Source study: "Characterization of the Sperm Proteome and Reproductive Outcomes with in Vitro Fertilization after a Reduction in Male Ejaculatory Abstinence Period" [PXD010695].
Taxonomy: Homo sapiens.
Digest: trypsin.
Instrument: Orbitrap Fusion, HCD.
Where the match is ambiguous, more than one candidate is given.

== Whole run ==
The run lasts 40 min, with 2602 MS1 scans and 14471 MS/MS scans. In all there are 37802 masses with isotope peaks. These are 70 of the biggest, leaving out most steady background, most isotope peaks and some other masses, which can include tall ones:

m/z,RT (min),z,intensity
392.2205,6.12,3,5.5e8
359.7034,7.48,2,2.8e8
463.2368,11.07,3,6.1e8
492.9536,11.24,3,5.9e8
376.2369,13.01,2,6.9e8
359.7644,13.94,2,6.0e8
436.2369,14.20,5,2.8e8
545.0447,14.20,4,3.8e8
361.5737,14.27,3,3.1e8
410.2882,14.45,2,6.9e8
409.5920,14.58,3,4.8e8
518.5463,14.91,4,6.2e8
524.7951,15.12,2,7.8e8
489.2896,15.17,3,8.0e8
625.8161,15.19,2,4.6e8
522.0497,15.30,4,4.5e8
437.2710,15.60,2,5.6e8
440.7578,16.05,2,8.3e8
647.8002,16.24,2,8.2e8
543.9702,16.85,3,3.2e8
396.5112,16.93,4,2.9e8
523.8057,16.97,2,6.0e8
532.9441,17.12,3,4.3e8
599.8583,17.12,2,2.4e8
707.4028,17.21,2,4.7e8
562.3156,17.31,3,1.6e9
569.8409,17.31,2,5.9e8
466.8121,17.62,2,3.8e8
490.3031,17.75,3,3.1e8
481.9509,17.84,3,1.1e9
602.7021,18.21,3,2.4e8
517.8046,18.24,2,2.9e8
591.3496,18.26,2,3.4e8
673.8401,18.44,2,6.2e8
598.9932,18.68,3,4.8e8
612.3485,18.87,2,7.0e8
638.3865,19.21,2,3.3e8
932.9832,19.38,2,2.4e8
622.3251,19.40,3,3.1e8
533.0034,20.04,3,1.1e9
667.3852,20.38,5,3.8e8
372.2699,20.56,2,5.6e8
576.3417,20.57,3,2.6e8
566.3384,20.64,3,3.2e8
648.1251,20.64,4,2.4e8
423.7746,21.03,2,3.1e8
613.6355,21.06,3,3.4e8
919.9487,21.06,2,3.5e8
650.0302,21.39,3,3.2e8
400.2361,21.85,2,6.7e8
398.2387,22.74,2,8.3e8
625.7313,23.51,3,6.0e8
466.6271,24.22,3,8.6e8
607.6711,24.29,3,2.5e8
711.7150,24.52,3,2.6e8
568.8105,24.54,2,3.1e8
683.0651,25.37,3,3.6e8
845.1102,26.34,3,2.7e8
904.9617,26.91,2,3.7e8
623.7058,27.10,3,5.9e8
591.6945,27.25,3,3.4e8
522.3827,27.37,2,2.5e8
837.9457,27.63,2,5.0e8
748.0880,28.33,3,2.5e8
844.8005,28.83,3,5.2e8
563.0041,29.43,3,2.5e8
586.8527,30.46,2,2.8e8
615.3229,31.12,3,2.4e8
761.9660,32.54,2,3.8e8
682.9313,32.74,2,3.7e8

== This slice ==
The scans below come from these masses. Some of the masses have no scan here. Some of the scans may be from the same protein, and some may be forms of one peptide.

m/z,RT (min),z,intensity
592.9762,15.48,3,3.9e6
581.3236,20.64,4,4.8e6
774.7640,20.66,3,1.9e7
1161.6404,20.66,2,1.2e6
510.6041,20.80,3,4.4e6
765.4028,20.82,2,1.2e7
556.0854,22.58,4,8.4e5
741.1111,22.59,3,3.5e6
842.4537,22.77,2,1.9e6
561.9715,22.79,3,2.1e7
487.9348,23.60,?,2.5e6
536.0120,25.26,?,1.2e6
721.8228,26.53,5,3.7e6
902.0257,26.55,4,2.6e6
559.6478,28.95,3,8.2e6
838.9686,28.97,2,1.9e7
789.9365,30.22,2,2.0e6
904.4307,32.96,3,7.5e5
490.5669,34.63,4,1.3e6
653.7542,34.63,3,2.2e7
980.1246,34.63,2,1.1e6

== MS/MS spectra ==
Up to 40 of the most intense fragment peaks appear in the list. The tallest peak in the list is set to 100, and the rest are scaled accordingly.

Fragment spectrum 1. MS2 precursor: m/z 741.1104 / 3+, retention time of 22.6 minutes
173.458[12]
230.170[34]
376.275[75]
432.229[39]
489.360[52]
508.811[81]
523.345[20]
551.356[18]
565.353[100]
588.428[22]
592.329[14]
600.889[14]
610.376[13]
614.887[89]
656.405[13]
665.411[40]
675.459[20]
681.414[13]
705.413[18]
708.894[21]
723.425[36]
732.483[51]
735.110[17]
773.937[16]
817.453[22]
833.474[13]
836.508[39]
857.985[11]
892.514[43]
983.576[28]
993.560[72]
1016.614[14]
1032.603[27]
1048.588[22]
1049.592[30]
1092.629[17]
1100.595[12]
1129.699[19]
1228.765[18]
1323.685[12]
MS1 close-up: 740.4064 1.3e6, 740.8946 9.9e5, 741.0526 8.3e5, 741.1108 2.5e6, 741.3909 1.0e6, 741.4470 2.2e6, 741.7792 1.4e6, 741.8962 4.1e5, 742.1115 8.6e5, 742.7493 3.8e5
Fragment ions: y1+ (376.275) | y2+ (489.360) | y3+ (588.428) | y4+ (675.459) | y5+ (732.483) | y6+ (892.514) | y7+ (993.560) | y8+ (1092.629) | b6+ (1016.614) | b6++ (508.811) | b7+ (1129.699) | b7++ (565.353) | b8+ (1228.765) | b8++ (614.887) | b9++ (665.411) | b11++ (773.937) | b12++ (817.453) | b9-H2O++ (656.405) | b13-H2O++ (857.985) | prec-H2O+++ (735.110) | intact tag (230.170)
Peptide: [TMT6plex]-AK[TMT6plex]TGAELVTC[Carbamidomethyl]GSVLK[TMT6plex]
Estimated confidence: firm

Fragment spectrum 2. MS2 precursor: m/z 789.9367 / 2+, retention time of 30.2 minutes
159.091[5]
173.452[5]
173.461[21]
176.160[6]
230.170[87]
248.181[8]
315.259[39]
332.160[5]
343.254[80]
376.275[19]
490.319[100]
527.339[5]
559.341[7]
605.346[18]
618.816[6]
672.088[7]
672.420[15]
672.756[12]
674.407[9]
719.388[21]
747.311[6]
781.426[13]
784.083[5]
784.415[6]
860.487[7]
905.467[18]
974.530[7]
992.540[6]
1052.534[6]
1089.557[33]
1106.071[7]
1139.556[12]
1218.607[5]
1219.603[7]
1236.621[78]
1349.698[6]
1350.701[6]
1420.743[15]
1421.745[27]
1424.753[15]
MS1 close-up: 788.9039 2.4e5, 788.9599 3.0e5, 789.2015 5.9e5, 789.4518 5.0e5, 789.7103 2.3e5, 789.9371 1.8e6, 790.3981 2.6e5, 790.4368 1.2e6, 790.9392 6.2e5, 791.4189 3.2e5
Fragment ions: y1+ (376.275) | y2+ (490.319) | y3+ (605.346) | y4+ (719.388) | y5+ (905.467) | y6+ (1052.534) | y8+ (1236.621) | y8++ (618.816) | b1+ (343.254) | b3+ (527.339) | b4+ (674.407) | b5+ (860.487) | b6+ (974.530) | b7+ (1089.557) | y8-H2O+ (1218.607) | y8-NH3+ (1219.603) | a1+ (315.259) | prec-NH3++ (781.426) | int PSF (332.160) | int PSFWNN[Deamidated] (747.311) | immonium W (159.091) | intact tag (230.170)
Peptide: [TMT6plex]-LPSFWNN[Deamidated]NK[TMT6plex]
Estimated confidence: firm

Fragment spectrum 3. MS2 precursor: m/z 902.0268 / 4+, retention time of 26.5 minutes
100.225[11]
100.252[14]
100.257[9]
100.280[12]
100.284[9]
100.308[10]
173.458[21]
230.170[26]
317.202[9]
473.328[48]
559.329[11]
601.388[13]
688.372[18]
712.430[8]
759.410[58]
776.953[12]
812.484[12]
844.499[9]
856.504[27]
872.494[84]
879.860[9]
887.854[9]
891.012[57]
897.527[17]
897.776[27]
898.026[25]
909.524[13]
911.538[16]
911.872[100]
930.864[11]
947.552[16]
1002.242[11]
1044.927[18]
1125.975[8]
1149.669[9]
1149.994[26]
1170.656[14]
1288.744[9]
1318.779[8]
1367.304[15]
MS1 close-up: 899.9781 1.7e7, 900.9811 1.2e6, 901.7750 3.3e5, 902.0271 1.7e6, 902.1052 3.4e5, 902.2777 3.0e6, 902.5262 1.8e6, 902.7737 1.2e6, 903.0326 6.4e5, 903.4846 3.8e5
Fragment ions: y2+ (473.328) | y3+ (601.388) | y8+ (1170.656) | y11++ (856.504) | y17++ (1318.779) | y18++ (1367.304) | y18+++ (911.872) | b1+ (317.202) | b3+ (559.329) | b4+ (688.372) | b5+ (759.410) | b6+ (872.494) | b9++ (712.430) | b10++ (776.953) | b12++ (891.012) | b13++ (947.552) | b16+++ (812.484) | b18+++ (887.854) | b19+++ (930.864) | b21+++ (1002.242) | b22+++ (1044.927) | a6+ (844.499) | prec-H2O++++ (897.527) | prec-NH3++++ (897.776) | int PPK[TMT6plex]EID (909.524) | intact tag (230.170) | prec-NH3++++ iso1 (898.026)
Peptide: [TMT6plex]-SLEEAIPPK[TMT6plex]EIDIPK[TMT6plex]SPEETIQPK[TMT6plex]
Estimated confidence: firm

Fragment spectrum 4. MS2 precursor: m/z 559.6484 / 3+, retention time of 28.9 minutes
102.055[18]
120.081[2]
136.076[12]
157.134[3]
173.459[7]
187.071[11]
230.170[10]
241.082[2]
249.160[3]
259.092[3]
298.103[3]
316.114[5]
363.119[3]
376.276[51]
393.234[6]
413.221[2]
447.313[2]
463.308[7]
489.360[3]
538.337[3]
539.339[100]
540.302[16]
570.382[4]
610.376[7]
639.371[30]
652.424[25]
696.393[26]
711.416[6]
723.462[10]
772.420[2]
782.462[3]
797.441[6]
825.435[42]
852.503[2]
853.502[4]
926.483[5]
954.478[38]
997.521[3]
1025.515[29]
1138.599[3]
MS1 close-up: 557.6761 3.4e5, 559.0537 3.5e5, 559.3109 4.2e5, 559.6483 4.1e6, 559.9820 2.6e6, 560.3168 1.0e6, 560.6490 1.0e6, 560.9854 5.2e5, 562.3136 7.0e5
Fragment ions: y1+ (376.276) | y2+ (539.339) | y3+ (652.424) | y4+ (723.462) | y5+ (852.503) | b1+ (393.234) | b2+ (540.302) | b3+ (639.371) | b4+ (696.393) | b5+ (825.435) | b6+ (954.478) | b7+ (1025.515) | b8+ (1138.599) | a5+ (797.441) | a6+ (926.483) | a7+ (997.521) | int GE (187.071) | int EE-H2O (241.082) | int EE (259.092) | int GEE-H2O (298.103) | int GEE (316.114) | immonium E (102.055) | immonium F (120.081) | immonium Y (136.076) | intact tag (230.170)
Peptide: [TMT6plex]-YFVGEEALYK[TMT6plex]
Estimated confidence: firm

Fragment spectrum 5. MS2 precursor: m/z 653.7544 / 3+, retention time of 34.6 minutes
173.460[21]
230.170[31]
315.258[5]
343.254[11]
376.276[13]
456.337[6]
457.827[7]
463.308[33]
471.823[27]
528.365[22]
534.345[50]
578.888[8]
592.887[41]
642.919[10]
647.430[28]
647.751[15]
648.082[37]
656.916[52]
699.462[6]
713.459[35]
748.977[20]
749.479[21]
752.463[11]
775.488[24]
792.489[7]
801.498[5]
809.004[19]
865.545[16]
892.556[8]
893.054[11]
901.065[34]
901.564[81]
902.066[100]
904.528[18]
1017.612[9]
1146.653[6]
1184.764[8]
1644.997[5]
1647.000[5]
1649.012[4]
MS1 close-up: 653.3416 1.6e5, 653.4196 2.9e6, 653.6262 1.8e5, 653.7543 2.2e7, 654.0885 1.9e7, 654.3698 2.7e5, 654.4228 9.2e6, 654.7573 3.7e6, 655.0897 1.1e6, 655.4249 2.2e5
Fragment ions: y1+ (376.276) | y2+ (463.308) | y3+ (534.345) | y4+ (647.430) | y5+ (775.488) | y6+ (904.528) | y7+ (1017.612) | y8+ (1146.653) | y9++ (752.463) | y10++ (809.004) | b1+ (343.254) | b2+ (456.337) | b4++ (471.823) | b5++ (528.365) | b6+ (1184.764) | b6++ (592.887) | b7++ (656.916) | b8++ (713.459) | b9++ (748.977) | b10++ (792.489) | a1+ (315.258) | prec-H2O+++ (647.751) | prec-NH3+++ (648.082) | intact tag (230.170) | b9++ iso1 (749.479)
Peptide: [TMT6plex]-LLK[TMT6plex]ELEQLASK[TMT6plex]
Estimated confidence: firm

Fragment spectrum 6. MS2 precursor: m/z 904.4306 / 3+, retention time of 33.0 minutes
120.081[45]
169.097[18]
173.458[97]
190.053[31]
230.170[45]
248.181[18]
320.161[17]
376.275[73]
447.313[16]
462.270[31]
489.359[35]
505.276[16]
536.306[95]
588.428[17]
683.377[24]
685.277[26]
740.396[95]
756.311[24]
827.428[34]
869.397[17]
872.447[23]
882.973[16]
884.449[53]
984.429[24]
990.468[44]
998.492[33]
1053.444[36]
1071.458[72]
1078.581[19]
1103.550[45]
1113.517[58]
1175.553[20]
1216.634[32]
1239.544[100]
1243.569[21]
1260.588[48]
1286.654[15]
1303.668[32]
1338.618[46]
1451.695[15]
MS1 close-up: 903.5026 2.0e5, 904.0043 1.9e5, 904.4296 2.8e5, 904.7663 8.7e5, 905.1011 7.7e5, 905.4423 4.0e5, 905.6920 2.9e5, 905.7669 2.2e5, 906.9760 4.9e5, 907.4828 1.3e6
Fragment ions: y1+ (376.275) | y2+ (536.306) | y3+ (683.377) | y4+ (740.396) | y5+ (827.428) | y6+ (884.449) | y7+ (998.492) | y8+ (1113.517) | y9+ (1260.588) | b1+ (190.053) | b5+ (685.277) | b6+ (756.311) | b7+ (869.397) | b8+ (984.429) | b9+ (1071.458) | b11+ (1239.544) | b12+ (1338.618) | b13+ (1451.695) | y9-NH3+ (1243.569) | b9-H2O+ (1053.444) | b11-CH4SO+ (1175.553) | int PA (169.097) | immonium F (120.081) | intact tag (230.170)
Peptide: [Acetyl]-M[Oxidation]FNPHALDSPAVIFDNGSGFC[Carbamidomethyl]K[TMT6plex]
Estimated confidence: firm

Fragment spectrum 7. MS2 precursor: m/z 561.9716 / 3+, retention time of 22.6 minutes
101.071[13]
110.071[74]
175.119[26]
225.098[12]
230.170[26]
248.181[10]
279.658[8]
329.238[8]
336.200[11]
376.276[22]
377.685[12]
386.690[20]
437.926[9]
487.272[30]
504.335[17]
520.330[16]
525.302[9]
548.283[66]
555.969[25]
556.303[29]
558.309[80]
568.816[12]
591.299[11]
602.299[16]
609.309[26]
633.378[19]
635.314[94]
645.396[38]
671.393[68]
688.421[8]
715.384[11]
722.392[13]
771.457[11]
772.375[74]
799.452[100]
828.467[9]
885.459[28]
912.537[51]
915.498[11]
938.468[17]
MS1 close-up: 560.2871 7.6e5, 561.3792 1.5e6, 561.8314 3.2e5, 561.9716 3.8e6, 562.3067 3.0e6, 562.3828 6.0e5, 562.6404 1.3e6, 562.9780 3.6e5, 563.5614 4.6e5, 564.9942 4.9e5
Fragment ions: y1+ (175.119) | y4+ (548.283) | y5+ (635.314) | y6+ (772.375) | y6++ (386.690) | y7+ (885.459) | b2+ (487.272) | b3+ (558.309) | b4+ (671.393) | b5+ (799.452) | b6+ (912.537) | b7++ (525.302) | b8++ (568.816) | y6-H2O++ (377.685) | a5+ (771.457) | prec-H2O+++ (555.969) | int HS (225.098) | immonium Q (101.071) | immonium H (110.071) | intact tag (230.170) | prec-H2O+++ iso1 (556.303)
Peptide: [TMT6plex]-QEALQLHSPFER
Estimated confidence: firm
Probably co-isolated: [TMT6plex]-EQDLLSHEQK[TMT6plex] [z=3] - y1+ (376.276) | y2+ (504.335) | b3+ (602.299) | y3+ (633.378) | b4+ (715.384) | b5+ (828.467) | b6+ (915.498)

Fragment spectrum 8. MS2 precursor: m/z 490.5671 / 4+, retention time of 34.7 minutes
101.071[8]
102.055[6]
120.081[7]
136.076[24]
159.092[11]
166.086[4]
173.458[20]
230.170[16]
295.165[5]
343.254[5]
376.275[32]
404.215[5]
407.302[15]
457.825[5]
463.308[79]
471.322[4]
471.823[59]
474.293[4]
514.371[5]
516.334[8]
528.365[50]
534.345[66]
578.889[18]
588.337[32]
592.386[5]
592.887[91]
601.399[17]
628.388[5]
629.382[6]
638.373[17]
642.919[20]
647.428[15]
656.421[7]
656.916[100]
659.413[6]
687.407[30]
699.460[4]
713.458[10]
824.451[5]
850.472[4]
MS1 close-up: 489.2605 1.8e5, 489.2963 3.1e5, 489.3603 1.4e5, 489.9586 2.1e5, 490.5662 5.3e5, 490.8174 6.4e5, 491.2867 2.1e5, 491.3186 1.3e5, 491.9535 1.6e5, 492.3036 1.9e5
The same neutral mass as scan 5, at another charge and at about the same time. Shared peaks include scan 5's b5++, b6++, b7++, b8++, y1+, y2+, y3+ and y4+.
Fragment ions: y1+ (376.275) | y2+ (463.308) | y3+ (534.345) | y4+ (647.428) | b1+ (343.254) | b3++ (407.302) | b4++ (471.823) | b5++ (528.365) | b6++ (592.887) | b7++ (656.916) | b8++ (713.458) | y3-H2O+ (516.334) | immonium Q (101.071) | immonium E (102.055) | intact tag (230.170)
Peptide: [TMT6plex]-LLK[TMT6plex]ELEQLASK[TMT6plex]
Estimated confidence: firm

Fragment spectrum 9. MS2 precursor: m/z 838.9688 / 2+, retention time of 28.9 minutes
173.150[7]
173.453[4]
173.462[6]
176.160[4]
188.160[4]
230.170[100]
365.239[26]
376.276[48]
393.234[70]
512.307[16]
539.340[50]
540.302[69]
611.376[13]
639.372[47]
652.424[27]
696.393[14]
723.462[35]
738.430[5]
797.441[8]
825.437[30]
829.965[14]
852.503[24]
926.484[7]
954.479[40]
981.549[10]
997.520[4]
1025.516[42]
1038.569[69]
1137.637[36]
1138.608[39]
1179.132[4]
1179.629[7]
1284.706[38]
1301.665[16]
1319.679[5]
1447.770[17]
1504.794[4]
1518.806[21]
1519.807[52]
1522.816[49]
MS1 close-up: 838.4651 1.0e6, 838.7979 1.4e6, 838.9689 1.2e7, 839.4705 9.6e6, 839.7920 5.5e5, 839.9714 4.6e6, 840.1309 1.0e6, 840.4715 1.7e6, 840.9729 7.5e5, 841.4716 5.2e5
The same neutral mass as scan 4, at another charge and at about the same time. The peaks in common include that scan's b6+, b7+, b8+, y1+, y2+, y3+, y4+ and y5+.
Fragment ions: y1+ (376.276) | y2+ (539.340) | y3+ (652.424) | y4+ (723.462) | y5+ (852.503) | y6+ (981.549) | y7+ (1038.569) | y8+ (1137.637) | y9+ (1284.706) | b1+ (393.234) | b2+ (540.302) | b3+ (639.372) | b4+ (696.393) | b5+ (825.437) | b6+ (954.479) | b7+ (1025.516) | b8+ (1138.608) | b9+ (1301.665) | a1+ (365.239) | a2+ (512.307) | a3+ (611.376) | a5+ (797.441) | a6+ (926.484) | a7+ (997.520) | prec-H2O++ (829.965) | intact tag (230.170)
Peptide: [TMT6plex]-YFVGEEALYK[TMT6plex]
Estimated confidence: firm

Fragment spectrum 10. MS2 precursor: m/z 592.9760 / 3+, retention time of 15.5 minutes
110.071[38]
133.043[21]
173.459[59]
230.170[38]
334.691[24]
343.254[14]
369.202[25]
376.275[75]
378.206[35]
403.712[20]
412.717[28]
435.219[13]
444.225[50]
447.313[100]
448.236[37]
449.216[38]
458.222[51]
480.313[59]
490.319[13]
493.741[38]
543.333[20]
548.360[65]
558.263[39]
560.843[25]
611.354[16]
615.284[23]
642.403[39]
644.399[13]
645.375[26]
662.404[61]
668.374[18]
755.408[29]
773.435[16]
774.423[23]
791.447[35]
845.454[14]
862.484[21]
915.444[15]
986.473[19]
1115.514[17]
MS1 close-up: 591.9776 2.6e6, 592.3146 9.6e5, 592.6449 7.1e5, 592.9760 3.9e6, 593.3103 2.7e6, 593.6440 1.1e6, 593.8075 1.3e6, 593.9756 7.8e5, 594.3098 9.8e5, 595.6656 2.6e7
Fragment ions: y1+ (376.275) | y2+ (447.313) | y3+ (548.360) | y4+ (662.404) | y5+ (791.447) | y6+ (862.484) | b1+ (343.254) | b2+ (480.313) | b3+ (611.354) | b4+ (668.374) | b4++ (334.691) | b5+ (755.408) | b5++ (378.206) | b6+ (915.444) | b6++ (458.222) | b7+ (986.473) | b7++ (493.741) | b8+ (1115.514) | b8++ (558.263) | b9++ (615.284) | y4-H2O+ (644.399) | y4-NH3+ (645.375) | y5-H2O+ (773.435) | y5-NH3+ (774.423) | y6-NH3+ (845.454) | b5-H2O++ (369.202) | b6-H2O++ (449.216) | immonium H (110.071) | immonium C(cam) (133.043) | intact tag (230.170)
Peptide: [TMT6plex]-IHMGSC[Carbamidomethyl]AENTAK[TMT6plex]
Estimated confidence: firm

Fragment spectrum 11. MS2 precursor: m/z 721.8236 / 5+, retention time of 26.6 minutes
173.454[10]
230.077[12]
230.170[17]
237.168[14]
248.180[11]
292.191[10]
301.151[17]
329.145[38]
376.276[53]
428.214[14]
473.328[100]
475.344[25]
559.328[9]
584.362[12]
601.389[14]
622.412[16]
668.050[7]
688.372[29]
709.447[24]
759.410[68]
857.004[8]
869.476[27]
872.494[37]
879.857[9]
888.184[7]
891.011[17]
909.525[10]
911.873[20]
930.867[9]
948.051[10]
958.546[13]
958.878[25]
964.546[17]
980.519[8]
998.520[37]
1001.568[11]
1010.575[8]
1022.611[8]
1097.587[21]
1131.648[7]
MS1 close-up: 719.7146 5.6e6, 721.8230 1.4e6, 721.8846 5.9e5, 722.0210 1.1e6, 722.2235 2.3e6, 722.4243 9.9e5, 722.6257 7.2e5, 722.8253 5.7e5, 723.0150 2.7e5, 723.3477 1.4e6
The same neutral mass as scan 3, at another charge and at about the same time. The peaks in common include scan 3's b4+, b5+, b6+, b12++, b19+++, y2+, y3+ and y18+++.
Fragment ions: y1+ (376.276) | y2+ (473.328) | y2++ (237.168) | y3+ (601.389) | y18+++ (911.873) | b3+ (559.328) | b4+ (688.372) | b5+ (759.410) | b6+ (872.494) | b12++ (891.011) | b19+++ (930.867) | b20+++ (964.546) | y3-NH3+ (584.362) | int PPK[TMT6plex]EID (909.525) | intact tag (230.170)
Peptide: [TMT6plex]-SLEEAIPPK[TMT6plex]EIDIPK[TMT6plex]SPEETIQPK[TMT6plex]
Estimated confidence: good

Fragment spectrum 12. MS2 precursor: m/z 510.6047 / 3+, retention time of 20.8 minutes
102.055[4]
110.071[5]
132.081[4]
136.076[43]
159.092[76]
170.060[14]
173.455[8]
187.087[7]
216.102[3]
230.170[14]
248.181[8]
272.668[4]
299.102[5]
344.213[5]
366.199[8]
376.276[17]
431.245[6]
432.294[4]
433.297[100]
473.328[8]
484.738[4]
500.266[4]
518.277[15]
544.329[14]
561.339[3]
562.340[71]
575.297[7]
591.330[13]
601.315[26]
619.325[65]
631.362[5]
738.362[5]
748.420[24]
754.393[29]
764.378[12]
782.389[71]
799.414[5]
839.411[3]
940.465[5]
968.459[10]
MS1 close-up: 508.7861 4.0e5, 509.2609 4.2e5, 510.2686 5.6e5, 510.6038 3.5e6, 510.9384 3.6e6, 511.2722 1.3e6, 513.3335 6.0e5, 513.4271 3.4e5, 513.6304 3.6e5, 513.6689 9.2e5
Fragment ions: y1+ (376.276) | y2+ (433.297) | y3+ (562.340) | y4+ (748.420) | b1+ (344.213) | b2+ (431.245) | b3+ (518.277) | b4+ (619.325) | b5+ (782.389) | b6+ (968.459) | y3-H2O+ (544.329) | y3-H2O++ (272.668) | y4-NH3++ (366.199) | b3-H2O+ (500.266) | b4-H2O+ (601.315) | b5-H2O+ (764.378) | a4+ (591.330) | a5+ (754.393) | immonium E (102.055) | immonium Y (136.076) | immonium W (159.092) | intact tag (230.170)
Peptide: [TMT6plex]-NSSTYWEGK[TMT6plex]
Estimated confidence: firm

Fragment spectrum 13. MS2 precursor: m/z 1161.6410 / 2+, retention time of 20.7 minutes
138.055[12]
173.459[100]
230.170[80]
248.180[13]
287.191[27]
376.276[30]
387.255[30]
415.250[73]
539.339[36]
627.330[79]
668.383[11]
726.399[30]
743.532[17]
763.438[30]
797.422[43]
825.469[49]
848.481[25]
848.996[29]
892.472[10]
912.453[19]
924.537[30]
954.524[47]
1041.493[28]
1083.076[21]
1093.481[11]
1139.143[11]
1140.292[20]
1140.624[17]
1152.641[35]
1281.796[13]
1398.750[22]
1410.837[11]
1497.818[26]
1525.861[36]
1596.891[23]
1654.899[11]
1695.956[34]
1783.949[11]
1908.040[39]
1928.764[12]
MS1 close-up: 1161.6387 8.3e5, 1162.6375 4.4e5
Fragment ions: y1+ (376.276) | y2+ (539.339) | y3+ (668.383) | y4+ (797.422) | y5+ (912.453) | y6+ (1041.493) | y7+ (1398.750) | y8+ (1497.818) | y9+ (1596.891) | y10+ (1695.956) | y10++ (848.481) | y12+ (1908.040) | y12++ (954.524) | b1+ (287.191) | b2+ (415.250) | b4+ (627.330) | b5+ (726.399) | b6+ (825.469) | b7+ (924.537) | b8+ (1281.796) | b9+ (1410.837) | b10+ (1525.861) | b10++ (763.438) | b11+ (1654.899) | b12+ (1783.949) | b12++ (892.472) | a2+ (387.255) | prec-H2O++ (1152.641) | intact tag (230.170)
Peptide: [TMT6plex]-GQPDVVVK[TMT6plex]EDEEYK[TMT6plex]
Estimated confidence: firm

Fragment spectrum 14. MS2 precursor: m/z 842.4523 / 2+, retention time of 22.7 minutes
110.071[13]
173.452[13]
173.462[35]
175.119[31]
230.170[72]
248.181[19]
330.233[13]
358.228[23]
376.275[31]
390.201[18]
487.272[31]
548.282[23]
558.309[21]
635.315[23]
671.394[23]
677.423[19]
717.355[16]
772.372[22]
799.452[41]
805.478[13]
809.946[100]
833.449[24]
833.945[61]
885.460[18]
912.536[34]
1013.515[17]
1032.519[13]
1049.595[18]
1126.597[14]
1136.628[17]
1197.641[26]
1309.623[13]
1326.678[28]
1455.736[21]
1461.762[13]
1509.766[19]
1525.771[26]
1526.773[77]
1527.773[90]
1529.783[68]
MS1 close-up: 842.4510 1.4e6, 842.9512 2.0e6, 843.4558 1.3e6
Same neutral mass as scan 7, in a different charge state and at about the same time. Shared peaks include that scan's b4+, b5+, b6+, y1+, y4+, y5+, y6+ and y7+.
Fragment ions: y1+ (175.119) | y4+ (548.282) | y5+ (635.315) | y6+ (772.372) | y7+ (885.460) | y8+ (1013.515) | y9+ (1126.597) | y10+ (1197.641) | y11+ (1326.678) | b1+ (358.228) | b2+ (487.272) | b3+ (558.309) | b4+ (671.394) | b5+ (799.452) | b6+ (912.536) | b7+ (1049.595) | b8+ (1136.628) | a1+ (330.233) | prec-H2O++ (833.449) | prec-NH3++ (833.945) | immonium H (110.071) | intact tag (230.170)
Peptide: [TMT6plex]-QEALQLHSPFER
Estimated confidence: firm

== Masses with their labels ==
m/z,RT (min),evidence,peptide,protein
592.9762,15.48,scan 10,[TMT6plex]-IHMGSC[Carbamidomethyl]AENTAK[TMT6plex],ACAT1
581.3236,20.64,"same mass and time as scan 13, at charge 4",[TMT6plex]-GQPDVVVK[TMT6plex]EDEEYK[TMT6plex],ACAT1
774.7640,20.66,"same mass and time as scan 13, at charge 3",[TMT6plex]-GQPDVVVK[TMT6plex]EDEEYK[TMT6plex],ACAT1
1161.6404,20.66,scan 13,[TMT6plex]-GQPDVVVK[TMT6plex]EDEEYK[TMT6plex],ACAT1
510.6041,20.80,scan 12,[TMT6plex]-NSSTYWEGK[TMT6plex],TARS1
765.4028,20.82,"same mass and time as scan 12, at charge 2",[TMT6plex]-NSSTYWEGK[TMT6plex],TARS1
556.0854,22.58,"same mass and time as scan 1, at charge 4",[TMT6plex]-AK[TMT6plex]TGAELVTC[Carbamidomethyl]GSVLK[TMT6plex],SDF2L1
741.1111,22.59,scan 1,[TMT6plex]-AK[TMT6plex]TGAELVTC[Carbamidomethyl]GSVLK[TMT6plex],SDF2L1
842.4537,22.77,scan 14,[TMT6plex]-QEALQLHSPFER,ACTRT2
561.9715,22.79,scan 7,[TMT6plex]-QEALQLHSPFER,ACTRT2
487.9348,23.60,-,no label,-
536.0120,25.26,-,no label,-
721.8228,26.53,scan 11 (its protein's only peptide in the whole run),[TMT6plex]-SLEEAIPPK[TMT6plex]EIDIPK[TMT6plex]SPEETIQPK[TMT6plex],TXNDC2 (rests on one peptide)
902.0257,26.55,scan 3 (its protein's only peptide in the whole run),[TMT6plex]-SLEEAIPPK[TMT6plex]EIDIPK[TMT6plex]SPEETIQPK[TMT6plex],TXNDC2 (rests on one peptide)
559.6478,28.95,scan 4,[TMT6plex]-YFVGEEALYK[TMT6plex],ACTRT2
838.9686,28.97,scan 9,[TMT6plex]-YFVGEEALYK[TMT6plex],ACTRT2
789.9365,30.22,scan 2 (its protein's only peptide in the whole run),[TMT6plex]-LPSFWNN[Deamidated]NK[TMT6plex],CPM (rests on one peptide)
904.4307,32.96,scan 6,[Acetyl]-M[Oxidation]FNPHALDSPAVIFDNGSGFC[Carbamidomethyl]K[TMT6plex],ACTRT2
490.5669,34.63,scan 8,[TMT6plex]-LLK[TMT6plex]ELEQLASK[TMT6plex],ACTRT2
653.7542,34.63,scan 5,[TMT6plex]-LLK[TMT6plex]ELEQLASK[TMT6plex],ACTRT2
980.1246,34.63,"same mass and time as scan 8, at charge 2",[TMT6plex]-LLK[TMT6plex]ELEQLASK[TMT6plex],ACTRT2

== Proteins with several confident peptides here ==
- Scans 4, 5, 6, 7, 8, 9 and 14: 4 peptides of Actin-related protein T2 (ACTRT2, Q8TDY3). These scans cover residues 1-22, 56-77 and 315-325 of its 377 residues.
- Scans 10 and 13: 2 peptides of Acetyl-CoA acetyltransferase, mitochondrial (ACAT1, P24752). These scans cover residues 191-202 and 244-257 of its 427 residues.